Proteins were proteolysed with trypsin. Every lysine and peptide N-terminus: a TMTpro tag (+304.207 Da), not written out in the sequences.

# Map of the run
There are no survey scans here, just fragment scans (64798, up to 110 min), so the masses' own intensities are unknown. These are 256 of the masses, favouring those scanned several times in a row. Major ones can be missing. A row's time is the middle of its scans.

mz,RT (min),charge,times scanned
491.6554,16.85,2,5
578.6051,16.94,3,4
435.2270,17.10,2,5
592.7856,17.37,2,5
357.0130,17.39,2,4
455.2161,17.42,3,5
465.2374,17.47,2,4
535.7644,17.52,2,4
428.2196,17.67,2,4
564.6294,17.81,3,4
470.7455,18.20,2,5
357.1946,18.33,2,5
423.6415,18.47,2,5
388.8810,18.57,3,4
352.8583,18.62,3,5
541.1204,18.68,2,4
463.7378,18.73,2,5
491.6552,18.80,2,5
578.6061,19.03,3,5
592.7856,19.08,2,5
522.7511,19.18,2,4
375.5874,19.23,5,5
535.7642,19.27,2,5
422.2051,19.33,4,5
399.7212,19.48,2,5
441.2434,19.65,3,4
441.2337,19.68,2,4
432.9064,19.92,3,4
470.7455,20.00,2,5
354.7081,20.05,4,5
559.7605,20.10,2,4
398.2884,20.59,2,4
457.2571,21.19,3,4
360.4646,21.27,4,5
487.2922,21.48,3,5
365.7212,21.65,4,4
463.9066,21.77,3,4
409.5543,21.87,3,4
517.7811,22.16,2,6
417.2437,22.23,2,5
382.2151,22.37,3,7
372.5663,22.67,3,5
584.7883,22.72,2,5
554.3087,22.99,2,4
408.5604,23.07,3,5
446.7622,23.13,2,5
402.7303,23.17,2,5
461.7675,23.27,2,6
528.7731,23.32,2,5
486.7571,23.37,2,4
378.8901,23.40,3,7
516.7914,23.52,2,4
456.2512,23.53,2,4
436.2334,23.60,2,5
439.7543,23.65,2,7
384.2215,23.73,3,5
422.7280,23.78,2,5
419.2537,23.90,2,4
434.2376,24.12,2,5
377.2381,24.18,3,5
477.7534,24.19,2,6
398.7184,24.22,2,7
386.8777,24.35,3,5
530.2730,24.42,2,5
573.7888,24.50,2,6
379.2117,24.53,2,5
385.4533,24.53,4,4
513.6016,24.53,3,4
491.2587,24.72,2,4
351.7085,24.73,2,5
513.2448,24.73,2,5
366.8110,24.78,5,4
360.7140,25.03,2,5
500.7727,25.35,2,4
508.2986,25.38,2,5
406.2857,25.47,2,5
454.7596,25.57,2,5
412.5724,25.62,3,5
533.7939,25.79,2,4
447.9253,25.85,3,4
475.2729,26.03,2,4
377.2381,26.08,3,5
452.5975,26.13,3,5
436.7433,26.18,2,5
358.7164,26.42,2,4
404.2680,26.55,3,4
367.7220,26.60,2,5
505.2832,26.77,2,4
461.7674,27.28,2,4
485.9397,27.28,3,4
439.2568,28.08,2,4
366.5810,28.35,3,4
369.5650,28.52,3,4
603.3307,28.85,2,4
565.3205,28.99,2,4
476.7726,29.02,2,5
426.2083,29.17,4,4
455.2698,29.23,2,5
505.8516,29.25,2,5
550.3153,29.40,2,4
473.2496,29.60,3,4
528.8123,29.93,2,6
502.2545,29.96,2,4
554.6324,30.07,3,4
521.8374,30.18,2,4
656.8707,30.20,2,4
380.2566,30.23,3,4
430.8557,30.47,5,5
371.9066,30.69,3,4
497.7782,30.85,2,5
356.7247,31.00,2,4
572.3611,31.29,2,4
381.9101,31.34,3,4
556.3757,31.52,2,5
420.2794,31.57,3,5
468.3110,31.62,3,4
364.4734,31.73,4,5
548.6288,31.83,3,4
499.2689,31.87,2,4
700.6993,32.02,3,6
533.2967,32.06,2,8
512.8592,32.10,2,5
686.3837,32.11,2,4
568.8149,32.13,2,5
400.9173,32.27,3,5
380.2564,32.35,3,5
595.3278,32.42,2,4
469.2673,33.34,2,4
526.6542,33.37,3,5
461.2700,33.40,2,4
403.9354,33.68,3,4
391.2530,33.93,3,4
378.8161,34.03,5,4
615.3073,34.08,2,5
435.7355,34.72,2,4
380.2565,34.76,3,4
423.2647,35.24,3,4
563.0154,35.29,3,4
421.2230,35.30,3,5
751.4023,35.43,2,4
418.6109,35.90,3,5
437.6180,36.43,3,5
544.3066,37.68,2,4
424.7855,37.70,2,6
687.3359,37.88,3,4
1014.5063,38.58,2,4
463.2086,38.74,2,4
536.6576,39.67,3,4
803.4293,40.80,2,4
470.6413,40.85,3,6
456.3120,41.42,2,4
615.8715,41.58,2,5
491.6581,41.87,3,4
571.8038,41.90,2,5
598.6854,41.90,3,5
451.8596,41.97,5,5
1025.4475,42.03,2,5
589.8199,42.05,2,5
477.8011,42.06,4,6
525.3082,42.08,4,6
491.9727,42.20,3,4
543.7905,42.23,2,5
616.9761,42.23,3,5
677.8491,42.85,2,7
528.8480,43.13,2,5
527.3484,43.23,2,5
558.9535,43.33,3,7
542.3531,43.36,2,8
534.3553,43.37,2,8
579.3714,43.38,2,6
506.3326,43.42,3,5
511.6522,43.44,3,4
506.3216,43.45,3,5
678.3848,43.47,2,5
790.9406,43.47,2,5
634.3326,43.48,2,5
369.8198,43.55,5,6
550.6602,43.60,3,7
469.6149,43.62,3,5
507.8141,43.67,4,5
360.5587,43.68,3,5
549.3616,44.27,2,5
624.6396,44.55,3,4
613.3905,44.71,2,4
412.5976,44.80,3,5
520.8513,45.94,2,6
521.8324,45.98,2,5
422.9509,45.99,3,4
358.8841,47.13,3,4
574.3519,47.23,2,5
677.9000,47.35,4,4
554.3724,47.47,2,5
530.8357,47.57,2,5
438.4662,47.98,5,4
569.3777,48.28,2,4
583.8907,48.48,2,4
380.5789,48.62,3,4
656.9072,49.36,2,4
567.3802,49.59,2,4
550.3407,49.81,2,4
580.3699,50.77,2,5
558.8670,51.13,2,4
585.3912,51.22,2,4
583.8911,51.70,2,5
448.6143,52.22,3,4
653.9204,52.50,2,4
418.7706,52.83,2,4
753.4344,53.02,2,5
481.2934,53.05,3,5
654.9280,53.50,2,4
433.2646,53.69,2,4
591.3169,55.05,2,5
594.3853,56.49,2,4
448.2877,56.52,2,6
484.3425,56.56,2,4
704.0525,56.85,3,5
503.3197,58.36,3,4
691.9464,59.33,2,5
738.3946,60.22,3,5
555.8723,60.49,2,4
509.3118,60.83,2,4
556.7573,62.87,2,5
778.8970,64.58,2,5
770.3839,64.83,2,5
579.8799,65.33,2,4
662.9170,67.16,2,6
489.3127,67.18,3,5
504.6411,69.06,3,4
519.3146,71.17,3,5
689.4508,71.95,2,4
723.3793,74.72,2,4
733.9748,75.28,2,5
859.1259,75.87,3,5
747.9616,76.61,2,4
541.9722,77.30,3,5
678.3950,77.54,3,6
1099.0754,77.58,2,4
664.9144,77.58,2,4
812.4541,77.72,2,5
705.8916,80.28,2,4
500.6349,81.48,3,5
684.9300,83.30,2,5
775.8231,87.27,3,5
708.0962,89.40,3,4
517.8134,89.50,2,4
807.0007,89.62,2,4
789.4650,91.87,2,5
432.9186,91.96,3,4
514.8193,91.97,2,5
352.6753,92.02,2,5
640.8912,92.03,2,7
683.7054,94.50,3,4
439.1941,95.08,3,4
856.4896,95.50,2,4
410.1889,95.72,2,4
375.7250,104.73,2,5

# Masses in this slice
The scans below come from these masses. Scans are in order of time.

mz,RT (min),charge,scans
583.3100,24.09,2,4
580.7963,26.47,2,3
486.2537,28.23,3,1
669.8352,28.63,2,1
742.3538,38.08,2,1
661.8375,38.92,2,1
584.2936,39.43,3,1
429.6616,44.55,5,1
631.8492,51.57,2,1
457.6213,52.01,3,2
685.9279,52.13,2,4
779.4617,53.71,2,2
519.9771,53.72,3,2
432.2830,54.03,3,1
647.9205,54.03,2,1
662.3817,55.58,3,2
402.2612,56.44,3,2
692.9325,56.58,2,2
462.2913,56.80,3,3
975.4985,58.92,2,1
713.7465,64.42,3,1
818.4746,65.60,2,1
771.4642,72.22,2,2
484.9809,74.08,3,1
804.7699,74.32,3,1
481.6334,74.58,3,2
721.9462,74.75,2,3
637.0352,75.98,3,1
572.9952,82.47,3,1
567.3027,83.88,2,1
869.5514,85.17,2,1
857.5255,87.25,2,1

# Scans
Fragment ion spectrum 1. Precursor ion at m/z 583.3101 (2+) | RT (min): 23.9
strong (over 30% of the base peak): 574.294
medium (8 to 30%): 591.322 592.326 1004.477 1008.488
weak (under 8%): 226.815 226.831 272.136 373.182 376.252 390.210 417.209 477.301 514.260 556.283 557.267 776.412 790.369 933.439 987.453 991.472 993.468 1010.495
Putative peptide: ATDPSTGGR
Chance of being right: 99%
Annotation: 574.29 is y6 | 592.33 is b3 | 557.27 is y6-NH3 | 556.28 is y6-H2O | 376.25 is b1 | 477.30 is b2 | 373.18 is y4-NH3 | 790.37 is y8 | 272.14 is y3-NH3 | 390.21 is y4 | 776.41 is b5

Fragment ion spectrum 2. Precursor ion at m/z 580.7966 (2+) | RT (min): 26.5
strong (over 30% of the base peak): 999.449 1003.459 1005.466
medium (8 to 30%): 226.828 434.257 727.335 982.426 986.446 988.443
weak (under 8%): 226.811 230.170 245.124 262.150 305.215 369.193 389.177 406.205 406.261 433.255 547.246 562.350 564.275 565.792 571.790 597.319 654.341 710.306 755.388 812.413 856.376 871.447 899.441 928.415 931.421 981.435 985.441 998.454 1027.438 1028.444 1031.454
Putative peptide: EYGTGSSR
Chance of being right: 99%
Annotation: 727.34 is y7 | 434.26 is b1 | 571.79 is precursor-H2O++ | 812.41 is b5 | 710.31 is y7-NH3 | 755.39 is b4 | 245.12 is y2-NH3 | 564.28 is y6 | 262.15 is y2 | 654.34 is b3 | 406.21 is y4 | 899.44 is b6 | 547.25 is y6-NH3 | 389.18 is y4-NH3 | 597.32 is b2 | 406.26 is a1 | 305.22 is tag ion | 871.45 is a6

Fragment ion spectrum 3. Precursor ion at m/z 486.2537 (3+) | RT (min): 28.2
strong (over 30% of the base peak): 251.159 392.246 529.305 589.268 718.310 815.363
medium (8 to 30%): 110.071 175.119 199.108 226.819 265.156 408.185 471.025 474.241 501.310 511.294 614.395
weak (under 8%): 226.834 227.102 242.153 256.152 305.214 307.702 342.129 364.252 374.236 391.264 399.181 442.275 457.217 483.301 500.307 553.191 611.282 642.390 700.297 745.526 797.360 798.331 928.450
Putative peptide: SHLPEDNNAR
Chance of being right: 99%
Annotation: 815.36 is y7 | 529.31 is b2 | 392.25 is b1 | 718.31 is y6 | 589.27 is y5 | 501.31 is a2 | 265.16 is b2++ | 474.24 is y4 | 408.19 is y7++ | 511.29 is b2-H2O | 110.07 is imm(H) | 614.40 is a3 | 199.11 is internal-PE-CO | 175.12 is y1 | 642.39 is b3 | 305.21 is tag ion | 928.45 is y8 | 364.25 is a1 | 700.30 is y6-H2O | 798.33 is y7-NH3 | 256.15 is b2-H2O++ | 399.18 is y7-H2O++ | 457.22 is y4-NH3 | 797.36 is y7-H2O | 342.13 is internal-PED | 227.10 is internal-PE

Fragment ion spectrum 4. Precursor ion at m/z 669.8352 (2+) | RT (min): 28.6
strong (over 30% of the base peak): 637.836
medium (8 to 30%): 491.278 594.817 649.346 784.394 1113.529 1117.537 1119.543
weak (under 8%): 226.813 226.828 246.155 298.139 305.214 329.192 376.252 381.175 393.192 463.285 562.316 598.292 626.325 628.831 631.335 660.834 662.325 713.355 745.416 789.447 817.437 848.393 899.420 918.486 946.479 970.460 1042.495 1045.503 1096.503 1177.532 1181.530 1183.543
Putative peptide: ADASPAEM(+15.99)AR
Chance of being right: 99%
Annotation: 637.84 is precursor-CH4SO++ | 784.39 is y8-CH4SO | 649.35 is b4 | 491.28 is b2 | 626.33 is y6-CH4SO | 848.39 is y8 | 817.44 is b6 | 899.42 is y9-CH4SO | 376.25 is b1 | 918.49 is a7 | 329.19 is y3-CH4SO | 946.48 is b7 | 562.32 is b3 | 631.34 is b4-H2O | 713.36 is y7-CH4SO | 246.16 is y2 | 463.29 is a2 | 393.19 is y3 | 660.83 is precursor-H2O++ | 305.21 is tag ion | 789.45 is a6

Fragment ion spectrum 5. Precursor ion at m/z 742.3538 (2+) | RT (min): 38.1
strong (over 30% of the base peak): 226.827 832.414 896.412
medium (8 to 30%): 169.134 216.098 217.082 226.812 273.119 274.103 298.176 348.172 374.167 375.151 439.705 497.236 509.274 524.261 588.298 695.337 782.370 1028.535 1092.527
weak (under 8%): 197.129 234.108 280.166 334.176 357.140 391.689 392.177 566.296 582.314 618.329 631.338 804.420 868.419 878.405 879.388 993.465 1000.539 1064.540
Putative peptide: GM(+15.99)GESNPVTGNT
Chance of being right: 99%
Annotation: 896.41 is b6 | 832.41 is b6-CH4SO | 695.34 is b4 | 298.18 is internal-PVT | 169.13 is internal-PV-CO | 273.12 is y3-H2O | 1092.53 is b8 | 216.10 is y2-H2O | 588.30 is y6 | 375.15 is y4-NH3 | 274.10 is y3-NH3 | 782.37 is b5 | 217.08 is y2-NH3 | 374.17 is y4-H2O | 1028.54 is b8-CH4SO | 509.27 is b2 | 878.41 is b6-H2O | 280.17 is internal-PVT-H2O | 566.30 is b3 | 392.18 is y4 | 993.47 is b7 | 879.39 is b6-NH3 | 631.34 is b4-CH4SO | 1064.54 is a8 | 197.13 is internal-PV | 234.11 is y2 | 868.42 is a6

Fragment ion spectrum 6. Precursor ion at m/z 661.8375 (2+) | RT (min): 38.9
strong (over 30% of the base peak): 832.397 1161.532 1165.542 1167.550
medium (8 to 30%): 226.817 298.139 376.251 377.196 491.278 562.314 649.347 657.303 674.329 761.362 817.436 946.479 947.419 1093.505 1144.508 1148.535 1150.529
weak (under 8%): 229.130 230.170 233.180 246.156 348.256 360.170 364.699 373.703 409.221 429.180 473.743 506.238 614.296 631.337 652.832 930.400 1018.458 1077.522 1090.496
Compared with scan 4, this peptide measures about 16.00 Da lighter. Shared peaks include scan 4's b1, b2, b3, b4, b6, b7 and y2. Moved by the same mass: that scan's y3 to 377.20, y8 to 832.40.
Putative peptide: ADASPAEMAR
Chance of being right: 99%
Annotation: 832.40 is y8 | 649.35 is b4 | 491.28 is b2 | 377.20 is y3 | 946.48 is b7 | 947.42 is y9 | 657.30 is y6-NH3 | 674.33 is y6 | 376.25 is b1 | 817.44 is b6 | 761.36 is y7 | 298.14 is internal-PAE | 562.31 is b3 | 631.34 is b4-H2O | 360.17 is y3-NH3 | 1077.52 is b8 | 348.26 is a1 | 429.18 is internal-PAEM | 652.83 is precursor-H2O++ | 229.13 is y2-NH3 | 246.16 is y2 | 930.40 is y9-NH3 | 506.24 is y4

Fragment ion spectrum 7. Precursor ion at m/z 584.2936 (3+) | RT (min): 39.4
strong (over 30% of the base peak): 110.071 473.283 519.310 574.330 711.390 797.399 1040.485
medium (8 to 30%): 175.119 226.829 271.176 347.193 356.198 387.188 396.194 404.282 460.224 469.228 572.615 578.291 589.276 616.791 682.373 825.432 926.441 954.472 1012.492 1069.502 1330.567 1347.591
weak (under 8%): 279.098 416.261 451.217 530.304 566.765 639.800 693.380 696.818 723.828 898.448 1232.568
Putative peptide: VDYDENHTGGAIR
Chance of being right: 99%
Annotation: 574.33 is y6 | 473.28 is y5 | 797.40 is b4 | 519.31 is b2 | 110.07 is imm(H) | 1040.49 is b6 | 711.39 is y7 | 347.19 is y7-H2O++ | 926.44 is b5 | 175.12 is y1 | 404.28 is b1 | 825.43 is y8 | 1347.59 is y12 | 682.37 is b3 | 578.29 is precursor-H2O+++ | 1069.50 is y10 | 1012.49 is a6 | 356.20 is y7++ | 1330.57 is y12-NH3 | 271.18 is y2-NH3 | 616.79 is y11++ | 954.47 is y9 | 589.28 is b7++ | 469.23 is y9-NH3++ | 696.82 is b10++ | 1232.57 is y11 | 693.38 is y7-H2O | 416.26 is y4 | 723.83 is b11-NH3++ | 279.10 is internal-DY | 898.45 is a5 | 639.80 is b8++

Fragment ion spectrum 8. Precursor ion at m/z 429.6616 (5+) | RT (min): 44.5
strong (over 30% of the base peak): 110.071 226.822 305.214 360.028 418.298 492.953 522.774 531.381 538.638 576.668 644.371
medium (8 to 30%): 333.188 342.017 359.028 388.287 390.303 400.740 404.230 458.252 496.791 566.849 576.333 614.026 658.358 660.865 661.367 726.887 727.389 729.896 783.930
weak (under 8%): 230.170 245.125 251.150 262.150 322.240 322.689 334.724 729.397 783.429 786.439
Putative peptide: ILHKEDRPLTASR
Chance of being right: 99%
Annotation: 418.30 is b1 | 531.38 is b2 | 110.07 is imm(H) | 492.95 is y10+++ | 522.77 is y9++ | 538.64 is y11+++ | 305.21 is tag ion | 576.67 is y12+++ 13C | 644.37 is y6 | 390.30 is a1 | 458.25 is y8++ | 400.74 is y7++ | 576.33 is y12+++ | 333.19 is y3 | 334.72 is b3++ | 322.69 is y6++ | 245.13 is y2-NH3 | 262.15 is y2 | 251.15 is internal-LH

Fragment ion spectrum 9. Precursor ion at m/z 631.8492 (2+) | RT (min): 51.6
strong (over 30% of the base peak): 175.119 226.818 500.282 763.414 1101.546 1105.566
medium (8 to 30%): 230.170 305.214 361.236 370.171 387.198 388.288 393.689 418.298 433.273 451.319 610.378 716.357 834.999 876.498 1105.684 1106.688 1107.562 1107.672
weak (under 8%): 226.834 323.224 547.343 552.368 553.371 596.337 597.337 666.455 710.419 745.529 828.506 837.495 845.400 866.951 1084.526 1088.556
Putative peptide: IETDIPDR
Chance of being right: 95%
Annotation: 500.28 is y4 | 763.41 is b4 | 175.12 is y1 | 387.20 is y3 | 370.17 is y3-NH3 | 876.50 is b5 | 305.21 is tag ion | 418.30 is b1 | 716.36 is y6 | 547.34 is b2 | 845.40 is y7

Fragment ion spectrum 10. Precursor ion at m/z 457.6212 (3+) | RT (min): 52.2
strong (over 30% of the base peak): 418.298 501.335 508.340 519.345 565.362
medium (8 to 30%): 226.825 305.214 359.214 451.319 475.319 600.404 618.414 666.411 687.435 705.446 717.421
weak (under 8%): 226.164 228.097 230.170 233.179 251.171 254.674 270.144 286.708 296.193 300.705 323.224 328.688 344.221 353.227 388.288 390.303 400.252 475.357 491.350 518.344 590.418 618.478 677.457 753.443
Putative peptide: LTVSTGGK
Chance of being right: 99%
Annotation: 519.35 is b2 | 565.36 is y3 | 508.34 is y2 | 418.30 is b1 | 501.34 is b2-H2O | 618.41 is b3 | 687.44 is b4-H2O | 451.32 is y1 | 305.21 is tag ion | 600.40 is b3-H2O | 666.41 is y4 | 705.45 is b4 | 390.30 is a1 | 590.42 is a3 | 226.16 is y1++ | 753.44 is y5 | 254.67 is y2++ | 491.35 is a2

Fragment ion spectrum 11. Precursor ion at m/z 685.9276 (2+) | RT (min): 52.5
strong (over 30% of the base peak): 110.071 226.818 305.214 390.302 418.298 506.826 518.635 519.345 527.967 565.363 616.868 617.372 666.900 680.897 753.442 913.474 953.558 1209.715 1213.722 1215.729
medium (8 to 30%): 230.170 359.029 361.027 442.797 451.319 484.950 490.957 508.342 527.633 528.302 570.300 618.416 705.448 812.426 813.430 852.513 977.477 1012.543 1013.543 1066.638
Same neutral mass as scan 10, at another charge and at about the same time. Shared peaks include that scan's b1, b2, b3, b4, y1, y2, y3 and y5.
Putative peptide: LTVSTGGK
Chance of being right: 99%
Annotation: 418.30 is b1 | 753.44 is y5 | 519.35 is b2 | 953.56 is y7 | 305.21 is tag ion | 565.36 is y3 | 390.30 is a1 | 618.42 is b3 | 451.32 is y1 | 705.45 is b4 | 508.34 is y2 | 852.51 is y6

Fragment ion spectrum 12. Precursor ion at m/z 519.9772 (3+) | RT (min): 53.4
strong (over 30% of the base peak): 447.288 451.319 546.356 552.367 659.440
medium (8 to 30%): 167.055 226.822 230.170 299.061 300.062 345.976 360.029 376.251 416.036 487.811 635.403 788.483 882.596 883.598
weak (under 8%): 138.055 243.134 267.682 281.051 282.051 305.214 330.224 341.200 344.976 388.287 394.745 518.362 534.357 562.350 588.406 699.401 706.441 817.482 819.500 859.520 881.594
Putative peptide: AAVIEAM(+15.99)TK
Chance of being right: 99%
Annotation: 546.36 is b3 | 552.37 is y2 | 451.32 is y1 | 659.44 is b4 | 447.29 is b2 | 788.48 is b5 | 376.25 is b1 | 635.40 is y3-CH4SO | 305.21 is tag ion | 518.36 is a3 | 341.20 is y3-H2O++ | 706.44 is y4-CH4SO | 699.40 is y3 | 243.13 is internal-IE | 534.36 is y2-H2O | 267.68 is y2-H2O++ | 859.52 is b6

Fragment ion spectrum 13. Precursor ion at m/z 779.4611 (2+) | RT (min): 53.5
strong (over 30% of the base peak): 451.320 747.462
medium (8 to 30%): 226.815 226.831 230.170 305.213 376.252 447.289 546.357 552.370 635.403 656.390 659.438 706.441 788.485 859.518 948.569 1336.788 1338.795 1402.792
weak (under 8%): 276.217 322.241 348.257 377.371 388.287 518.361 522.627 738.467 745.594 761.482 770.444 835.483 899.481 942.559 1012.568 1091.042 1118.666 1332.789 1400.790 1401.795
The same neutral mass as scan 12, at another charge and at about the same time. The peaks in common include scan 12's b1, b2, b3, b4, b5, b6, y1 and y2.
Putative peptide: AAVIEAM(+15.99)TK
Chance of being right: 99%
Annotation: 747.46 is precursor-CH4SO++ | 451.32 is y1 | 546.36 is b3 | 447.29 is b2 | 376.25 is b1 | 659.44 is b4 | 305.21 is tag ion | 859.52 is b6 | 552.37 is y2 | 635.40 is y3-CH4SO | 788.49 is b5 | 948.57 is y6-CH4SO | 706.44 is y4-CH4SO | 1118.67 is y8-CH4SO | 835.48 is y5-CH4SO | 770.44 is y4 | 348.26 is a1 | 899.48 is y5 | 518.36 is a3 | 942.56 is b7-CH4SO | 1012.57 is y6

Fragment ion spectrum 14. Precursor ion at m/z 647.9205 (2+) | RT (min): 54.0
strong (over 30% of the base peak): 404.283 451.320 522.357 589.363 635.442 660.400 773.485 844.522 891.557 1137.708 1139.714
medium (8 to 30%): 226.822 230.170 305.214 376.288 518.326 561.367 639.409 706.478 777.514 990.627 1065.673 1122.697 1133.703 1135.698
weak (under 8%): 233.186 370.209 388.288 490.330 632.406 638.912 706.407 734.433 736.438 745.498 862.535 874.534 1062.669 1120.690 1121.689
Putative peptide: VNAALAK
Chance of being right: 99%
Annotation: 404.28 is b1 | 660.40 is b4 | 773.49 is b5 | 522.36 is y2 | 891.56 is y6 | 451.32 is y1 | 589.36 is b3 | 635.44 is y3 | 844.52 is b6 | 706.48 is y4 | 518.33 is b2 | 305.21 is tag ion | 376.29 is a1 | 777.51 is y5 | 639.41 is precursor-NH3++ | 561.37 is a3 | 632.41 is a4 | 638.91 is precursor-H2O++ | 874.53 is y6-NH3 | 490.33 is a2 | 370.21 is internal-NAAL

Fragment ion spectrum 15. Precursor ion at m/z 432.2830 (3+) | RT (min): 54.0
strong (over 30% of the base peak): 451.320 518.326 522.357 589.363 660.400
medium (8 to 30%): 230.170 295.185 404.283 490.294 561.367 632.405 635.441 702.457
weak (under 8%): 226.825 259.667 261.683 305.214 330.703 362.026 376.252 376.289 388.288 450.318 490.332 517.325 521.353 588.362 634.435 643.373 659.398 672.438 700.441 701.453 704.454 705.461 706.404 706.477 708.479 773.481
Same neutral mass as scan 14, at another charge and at about the same time. Recurring here: scan 14's b2, b3, b4, b5, y1, y2, y3 and y4.
Putative peptide: VNAALAK
Chance of being right: 99%
Annotation: 589.36 is b3 | 522.36 is y2 | 518.33 is b2 | 660.40 is b4 | 451.32 is y1 | 635.44 is y3 | 404.28 is b1 | 561.37 is a3 | 632.41 is a4 | 305.21 is tag ion | 706.48 is y4 | 376.29 is a1 | 773.48 is b5 | 643.37 is b4-NH3 | 490.33 is a2 | 261.68 is y2++

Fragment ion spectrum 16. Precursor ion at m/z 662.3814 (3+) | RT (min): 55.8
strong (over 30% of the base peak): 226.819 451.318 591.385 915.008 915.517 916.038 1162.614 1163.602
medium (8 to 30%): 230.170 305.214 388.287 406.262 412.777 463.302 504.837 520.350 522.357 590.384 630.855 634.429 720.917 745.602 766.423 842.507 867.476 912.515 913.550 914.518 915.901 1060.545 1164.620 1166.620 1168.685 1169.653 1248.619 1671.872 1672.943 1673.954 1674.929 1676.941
Putative peptide: KSTPFAAQ(+0.98)VAAER
Chance of being right: 50%
Annotation: 305.21 is tag ion | 1060.55 is y10 | 720.92 is b8++ | 1248.62 is y12 | 463.30 is b3++ | 412.78 is b2++

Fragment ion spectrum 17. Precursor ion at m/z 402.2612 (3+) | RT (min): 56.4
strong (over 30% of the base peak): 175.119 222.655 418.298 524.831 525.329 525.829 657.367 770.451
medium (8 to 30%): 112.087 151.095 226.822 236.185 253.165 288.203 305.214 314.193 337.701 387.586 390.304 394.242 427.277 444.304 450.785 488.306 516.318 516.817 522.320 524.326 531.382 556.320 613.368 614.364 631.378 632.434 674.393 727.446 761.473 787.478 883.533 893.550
Putative peptide: LLTEIRR
Chance of being right: 98%
Annotation: 418.30 is b1 | 175.12 is y1 | 222.66 is y3++ | 770.45 is y6-NH3 | 657.37 is y5-NH3 | 531.38 is b2 | 787.48 is y6 | 556.32 is y4-NH3 | 674.39 is y5 | 427.28 is y3-NH3 | 305.21 is tag ion | 390.30 is a1 | 761.47 is b4 | 394.24 is y6++ | 112.09 is imm(R-NH3) | 444.30 is y3 | 632.43 is b3 | 337.70 is y5++ | 314.19 is y2-NH3

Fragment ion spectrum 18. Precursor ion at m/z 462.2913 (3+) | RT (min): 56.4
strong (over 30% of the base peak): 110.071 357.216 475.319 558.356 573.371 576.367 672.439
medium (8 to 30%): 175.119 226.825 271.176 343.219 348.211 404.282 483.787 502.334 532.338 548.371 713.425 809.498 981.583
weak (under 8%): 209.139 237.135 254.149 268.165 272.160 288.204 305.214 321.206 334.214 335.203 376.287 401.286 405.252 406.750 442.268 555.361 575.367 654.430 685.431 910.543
Putative peptide: VATHVATILR
Chance of being right: 99%
Annotation: 573.37 is y5 | 576.37 is b3 | 110.07 is imm(H) | 672.44 is y6 | 475.32 is b2 | 357.22 is b4++ | 558.36 is b3-H2O | 404.28 is b1 | 502.33 is y4 | 175.12 is y1 | 981.58 is y9 | 271.18 is y2-NH3 | 483.79 is b7-H2O++ | 348.21 is b4-H2O++ | 809.50 is y7 | 548.37 is a3 | 713.43 is b4 | 405.25 is y7++ | 376.29 is a1 | 910.54 is y8 | 406.75 is b5++ | 209.14 is internal-HV-CO | 442.27 is b6++ | 555.36 is y5-H2O | 401.29 is y3 | 305.21 is tag ion | 272.16 is internal-VAT | 237.14 is internal-HV | 685.43 is a4 | 288.20 is y2 | 654.43 is y6-H2O | 254.15 is internal-VAT-H2O

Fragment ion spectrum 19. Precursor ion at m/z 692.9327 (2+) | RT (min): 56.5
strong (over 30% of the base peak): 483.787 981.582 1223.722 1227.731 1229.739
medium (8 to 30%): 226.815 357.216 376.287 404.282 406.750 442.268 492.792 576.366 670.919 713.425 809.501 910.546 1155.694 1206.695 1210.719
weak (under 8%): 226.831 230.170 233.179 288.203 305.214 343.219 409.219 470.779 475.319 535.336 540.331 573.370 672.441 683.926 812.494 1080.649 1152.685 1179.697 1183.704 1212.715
Same neutral mass as scan 18, at another charge and at about the same time. Recurring here: that scan's b5++, b6++, y2, y5, y6, y7, y8 and y9.
Putative peptide: VATHVATILR
Chance of being right: 99%
Annotation: 483.79 is b7-H2O++ | 981.58 is y9 | 404.28 is b1 | 442.27 is b6++ | 376.29 is a1 | 492.79 is b7++ | 406.75 is b5++ | 910.55 is y8 | 713.43 is b4 | 809.50 is y7 | 576.37 is b3 | 683.93 is precursor-H2O++ | 475.32 is b2 | 305.21 is tag ion | 672.44 is y6 | 540.33 is b8-H2O++ | 812.49 is b5 | 573.37 is y5 | 409.22 is internal-ATHV | 288.20 is y2

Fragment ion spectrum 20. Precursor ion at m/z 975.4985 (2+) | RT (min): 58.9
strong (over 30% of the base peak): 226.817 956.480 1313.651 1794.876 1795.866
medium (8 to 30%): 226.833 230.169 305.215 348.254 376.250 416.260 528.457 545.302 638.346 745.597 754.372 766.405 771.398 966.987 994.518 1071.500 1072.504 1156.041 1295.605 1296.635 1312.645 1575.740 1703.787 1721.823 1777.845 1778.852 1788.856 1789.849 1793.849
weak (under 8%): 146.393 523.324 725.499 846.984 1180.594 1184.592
Putative peptide: unknown

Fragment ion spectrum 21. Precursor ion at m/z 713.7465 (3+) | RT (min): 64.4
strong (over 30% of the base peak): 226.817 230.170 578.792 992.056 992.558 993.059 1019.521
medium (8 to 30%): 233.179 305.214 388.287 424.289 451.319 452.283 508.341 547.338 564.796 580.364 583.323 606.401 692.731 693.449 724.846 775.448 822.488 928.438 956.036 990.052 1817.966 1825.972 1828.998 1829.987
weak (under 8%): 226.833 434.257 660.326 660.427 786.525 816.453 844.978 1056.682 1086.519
Putative peptide: FMETDASLKGK
Chance of being right: 99%
Annotation: 508.34 is y2 | 451.32 is y1 | 928.44 is b5 | 606.40 is y6++ | 305.21 is tag ion | 452.28 is b1 | 583.32 is b2 | 424.29 is a1 | 816.45 is b9++ | 1086.52 is b7
Probably mixed in: EILDEDHYELEK, charge 3, m/z 714.38; its peaks: 547.34 is b2 | 580.36 is y2 | 660.43 is b3 | 693.45 is y3 | 775.45 is b4 | 822.49 is y4 | 1019.52 is b6

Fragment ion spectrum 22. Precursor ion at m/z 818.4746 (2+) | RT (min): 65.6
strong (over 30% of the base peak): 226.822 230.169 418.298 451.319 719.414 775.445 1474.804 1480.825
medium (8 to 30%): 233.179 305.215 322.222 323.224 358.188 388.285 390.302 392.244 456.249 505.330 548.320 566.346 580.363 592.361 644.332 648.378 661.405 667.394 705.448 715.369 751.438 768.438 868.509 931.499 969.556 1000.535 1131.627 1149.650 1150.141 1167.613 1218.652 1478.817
Putative peptide: LSSLYTSEK
Chance of being right: 95%
Annotation: 418.30 is b1 | 451.32 is y1 | 931.50 is y5 | 705.45 is b4 | 768.44 is y4 | 592.36 is b3 | 868.51 is b5 | 305.22 is tag ion | 667.39 is y3 | 1218.65 is y8 | 969.56 is b6 | 505.33 is b2 | 580.36 is y2 | 1131.63 is y7 | 390.30 is a1 | 1167.61 is b8-H2O

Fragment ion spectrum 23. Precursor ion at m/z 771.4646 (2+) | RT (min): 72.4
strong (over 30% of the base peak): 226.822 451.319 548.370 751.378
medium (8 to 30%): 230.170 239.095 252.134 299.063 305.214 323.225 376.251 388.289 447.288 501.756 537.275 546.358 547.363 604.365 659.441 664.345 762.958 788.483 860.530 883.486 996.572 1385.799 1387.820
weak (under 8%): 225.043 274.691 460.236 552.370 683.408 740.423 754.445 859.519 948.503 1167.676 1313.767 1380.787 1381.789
Against scan 13, the neutral mass is about 15.99 Da lighter. The peaks in common include that scan's b1, b2, b3, b4, b5, b6, y1 and y2. Shifted by that mass: that scan's y4 to 754.45, y5 to 883.49, y6 to 996.57.
Putative peptide: AAVIEAMTK
Chance of being right: 99%
Annotation: 451.32 is y1 | 376.25 is b1 | 305.21 is tag ion | 447.29 is b2 | 762.96 is precursor-NH3++ | 788.48 is b5 | 546.36 is b3 | 659.44 is b4 | 996.57 is y6 | 883.49 is y5 | 552.37 is y2 | 754.45 is y4 | 859.52 is b6 | 683.41 is y3

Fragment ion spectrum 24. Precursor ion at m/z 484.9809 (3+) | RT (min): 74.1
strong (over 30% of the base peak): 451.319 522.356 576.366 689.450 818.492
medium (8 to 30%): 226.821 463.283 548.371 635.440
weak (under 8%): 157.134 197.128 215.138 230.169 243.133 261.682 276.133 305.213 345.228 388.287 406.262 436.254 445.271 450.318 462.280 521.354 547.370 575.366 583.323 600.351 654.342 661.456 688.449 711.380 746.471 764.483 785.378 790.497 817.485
Putative peptide: TGLLEIAK
Chance of being right: 60%
Other contenders: TGLLELAK [35%]
The sequence fits with Ile and with Leu.
Annotation for the leading candidate: 576.37 is b3 | 522.36 is y2 | 818.49 is b5 | 451.32 is y1 | 689.45 is b4 | 463.28 is b2 | 548.37 is a3 | 635.44 is y3 | 790.50 is a5 | 243.13 is internal-LE | 215.14 is internal-LE-CO | 305.21 is tag ion | 406.26 is b1 | 661.46 is a4 | 764.48 is y4 | 261.68 is y2++ | 746.47 is y4-H2O | 445.27 is b2-H2O

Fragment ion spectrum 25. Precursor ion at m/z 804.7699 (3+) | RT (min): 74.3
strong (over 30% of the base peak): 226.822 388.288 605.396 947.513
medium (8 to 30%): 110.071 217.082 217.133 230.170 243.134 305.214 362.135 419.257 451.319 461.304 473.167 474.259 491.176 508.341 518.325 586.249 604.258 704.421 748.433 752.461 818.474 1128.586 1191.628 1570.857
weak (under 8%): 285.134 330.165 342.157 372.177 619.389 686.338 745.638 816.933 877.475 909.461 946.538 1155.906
Putative peptide: NVSVNEPFFQGHFPGK
Chance of being right: 99%
Annotation: 605.40 is y3 | 947.51 is b6 | 305.21 is tag ion | 752.46 is y4 | 704.42 is b4 | 451.32 is y1 | 818.47 is b5 | 110.07 is imm(H) | 508.34 is y2 | 518.33 is b2 | 419.26 is b1 | 1191.63 is b8 | 946.54 is y6 | 285.13 is internal-HF | 342.16 is internal-GHF

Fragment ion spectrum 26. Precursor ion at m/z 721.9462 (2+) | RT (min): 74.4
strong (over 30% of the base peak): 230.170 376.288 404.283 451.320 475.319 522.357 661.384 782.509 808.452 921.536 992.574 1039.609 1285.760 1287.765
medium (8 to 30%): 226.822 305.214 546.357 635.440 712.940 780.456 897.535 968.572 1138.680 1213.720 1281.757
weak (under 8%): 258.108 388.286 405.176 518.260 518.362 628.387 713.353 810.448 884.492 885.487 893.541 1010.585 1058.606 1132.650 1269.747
Putative peptide: VAADFLAK
Chance of being right: 99%
Annotation: 661.38 is b4 | 404.28 is b1 | 522.36 is y2 | 451.32 is y1 | 808.45 is b5 | 921.54 is b6 | 782.51 is y4 | 1039.61 is y7 | 475.32 is b2 | 992.57 is b7 | 376.29 is a1 | 305.21 is tag ion | 635.44 is y3 | 546.36 is b3 | 968.57 is y6 | 897.54 is y5 | 780.46 is a5 | 712.94 is precursor-H2O++ | 893.54 is a6 | 518.36 is a3 | 258.11 is internal-AAD | 405.18 is internal-AADF

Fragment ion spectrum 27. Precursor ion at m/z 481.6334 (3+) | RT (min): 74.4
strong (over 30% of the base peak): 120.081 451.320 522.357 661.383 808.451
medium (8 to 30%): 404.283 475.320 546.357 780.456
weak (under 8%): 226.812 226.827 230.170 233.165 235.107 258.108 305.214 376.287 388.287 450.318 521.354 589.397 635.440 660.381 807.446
The same neutral mass as scan 26, in a different charge state and at about the same time. The peaks in common include scan 26's b1, b2, b3, b4, b5, y1, y2 and y3.
Putative peptide: VAADFLAK
Chance of being right: 99%
Annotation: 661.38 is b4 | 522.36 is y2 | 808.45 is b5 | 451.32 is y1 | 120.08 is imm(F) | 404.28 is b1 | 475.32 is b2 | 780.46 is a5 | 546.36 is b3 | 635.44 is y3 | 305.21 is tag ion | 376.29 is a1 | 258.11 is internal-AAD

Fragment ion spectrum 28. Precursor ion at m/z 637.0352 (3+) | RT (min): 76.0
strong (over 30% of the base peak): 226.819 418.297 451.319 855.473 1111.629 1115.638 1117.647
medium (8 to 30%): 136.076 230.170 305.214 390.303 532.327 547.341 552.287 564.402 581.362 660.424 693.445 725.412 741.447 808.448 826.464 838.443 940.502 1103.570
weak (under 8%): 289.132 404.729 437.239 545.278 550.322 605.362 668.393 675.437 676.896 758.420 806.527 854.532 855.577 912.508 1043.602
Putative peptide: LYSGTNYIELK
Chance of being right: 99%
Annotation: 418.30 is b1 | 451.32 is y1 | 390.30 is a1 | 693.45 is y3 | 940.50 is b6 | 564.40 is y2 | 136.08 is imm(Y) | 305.21 is tag ion | 581.36 is b2 | 826.46 is b5 | 725.41 is b4 | 1103.57 is b7 | 808.45 is b5-H2O | 668.39 is b3 | 806.53 is y4 | 912.51 is a6 | 675.44 is y3-H2O
Probably mixed in: IPPEILMR, charge 2, m/z 636.89; its peaks: 532.33 is y4 | 741.45 is b4 | 758.42 is y6 | 854.53 is b5 | 855.47 is y7

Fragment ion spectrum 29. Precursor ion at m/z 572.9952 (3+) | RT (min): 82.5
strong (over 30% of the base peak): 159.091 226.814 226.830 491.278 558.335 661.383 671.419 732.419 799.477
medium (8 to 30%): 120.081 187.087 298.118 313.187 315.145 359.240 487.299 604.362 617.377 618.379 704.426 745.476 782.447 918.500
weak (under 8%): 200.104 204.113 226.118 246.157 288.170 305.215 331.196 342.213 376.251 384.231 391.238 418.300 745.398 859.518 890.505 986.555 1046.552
Putative peptide: ADLGAWQIAQLAR
Chance of being right: 99%
Annotation: 732.42 is b5 | 159.09 is imm(W) | 661.38 is b4 | 558.34 is y5 | 671.42 is y6 | 799.48 is y7 | 491.28 is b2 | 782.45 is y7-NH3 | 704.43 is a5 | 604.36 is b3 | 487.30 is y4 | 315.15 is internal-WQ | 359.24 is y3 | 313.19 is internal-QIA | 918.50 is b6 | 246.16 is y2 | 376.25 is b1 | 200.10 is internal-AQ | 305.22 is tag ion | 890.51 is a6 | 1046.55 is b7 | 342.21 is y3-NH3

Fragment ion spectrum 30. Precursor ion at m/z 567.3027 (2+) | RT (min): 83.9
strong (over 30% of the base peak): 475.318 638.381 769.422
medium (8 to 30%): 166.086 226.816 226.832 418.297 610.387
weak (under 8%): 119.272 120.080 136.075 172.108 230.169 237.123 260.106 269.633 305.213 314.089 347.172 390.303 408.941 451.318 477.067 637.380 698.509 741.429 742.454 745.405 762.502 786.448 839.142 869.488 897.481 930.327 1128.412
Putative peptide: LGYMQAF
Chance of being right: 99%
Annotation: 638.38 is b3 | 475.32 is b2 | 769.42 is b4 | 610.39 is a3 | 166.09 is y1 | 418.30 is b1 | 897.48 is b5 | 120.08 is imm(F) | 741.43 is a4 | 260.11 is internal-MQ | 136.08 is imm(Y) | 237.12 is y2 | 305.21 is tag ion | 390.30 is a1 | 347.17 is y3-H2O | 869.49 is a5

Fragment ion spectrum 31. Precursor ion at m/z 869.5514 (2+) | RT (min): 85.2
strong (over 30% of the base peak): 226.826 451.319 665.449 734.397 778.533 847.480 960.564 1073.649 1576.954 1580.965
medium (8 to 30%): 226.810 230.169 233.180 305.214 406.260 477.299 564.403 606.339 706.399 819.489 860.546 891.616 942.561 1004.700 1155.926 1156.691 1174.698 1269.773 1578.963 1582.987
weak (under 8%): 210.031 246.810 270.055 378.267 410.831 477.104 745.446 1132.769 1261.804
Putative peptide: TAEQIILTLK
Chance of being right: 99%
Annotation: 847.48 is b5 | 451.32 is y1 | 960.56 is b6 | 734.40 is b4 | 665.45 is y3 | 778.53 is y4 | 1073.65 is b7 | 891.62 is y5 | 406.26 is b1 | 606.34 is b3 | 1174.70 is b8 | 564.40 is y2 | 1156.69 is b8-H2O | 860.55 is precursor-H2O++ | 477.30 is b2 | 305.21 is tag ion | 1269.77 is b9-H2O | 1004.70 is y6 | 706.40 is a4 | 819.49 is a5 | 942.56 is b6-H2O | 1132.77 is y7 | 1261.80 is y8 | 378.27 is a1

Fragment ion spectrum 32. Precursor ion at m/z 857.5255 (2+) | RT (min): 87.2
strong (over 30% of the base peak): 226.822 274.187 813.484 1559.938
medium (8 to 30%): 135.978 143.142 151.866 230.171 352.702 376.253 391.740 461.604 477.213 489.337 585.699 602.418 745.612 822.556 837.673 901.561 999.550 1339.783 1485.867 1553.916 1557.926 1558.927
Putative peptide: ALLIADTPIIDVR
Chance of being right: 99%
Annotation: 274.19 is y2 | 813.48 is y7 | 489.34 is b2 | 376.25 is b1 | 602.42 is b3 | 999.55 is y9 | 901.56 is b6

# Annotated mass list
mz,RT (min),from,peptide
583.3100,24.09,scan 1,ATDPSTGGR
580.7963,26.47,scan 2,EYGTGSSR
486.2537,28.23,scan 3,SHLPEDNNAR
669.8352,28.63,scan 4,ADASPAEM(+15.99)AR
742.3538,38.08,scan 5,GM(+15.99)GESNPVTGNT
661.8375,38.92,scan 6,ADASPAEMAR
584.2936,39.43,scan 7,VDYDENHTGGAIR
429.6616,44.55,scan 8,ILHKEDRPLTASR
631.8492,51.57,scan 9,IETDIPDR
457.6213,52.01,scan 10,LTVSTGGK
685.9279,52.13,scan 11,LTVSTGGK
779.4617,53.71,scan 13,AAVIEAM(+15.99)TK
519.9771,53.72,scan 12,AAVIEAM(+15.99)TK
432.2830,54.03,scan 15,VNAALAK
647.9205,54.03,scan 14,VNAALAK
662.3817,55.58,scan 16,KSTPFAAQ(+0.98)VAAER (uncertain)
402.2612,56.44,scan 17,LLTEIRR
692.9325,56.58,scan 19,VATHVATILR
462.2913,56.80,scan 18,VATHVATILR
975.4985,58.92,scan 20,unlabelled
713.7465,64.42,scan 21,FMETDASLKGK
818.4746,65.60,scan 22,LSSLYTSEK
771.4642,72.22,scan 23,AAVIEAMTK
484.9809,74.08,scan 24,TGLLEIAK (I or L uncertain)
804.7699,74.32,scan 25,NVSVNEPFFQGHFPGK
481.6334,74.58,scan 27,VAADFLAK
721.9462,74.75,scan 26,VAADFLAK
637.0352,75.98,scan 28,LYSGTNYIELK
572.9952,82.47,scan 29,ADLGAWQIAQLAR
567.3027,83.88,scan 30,LGYMQAF
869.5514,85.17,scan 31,TAEQIILTLK
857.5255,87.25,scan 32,ALLIADTPIIDVR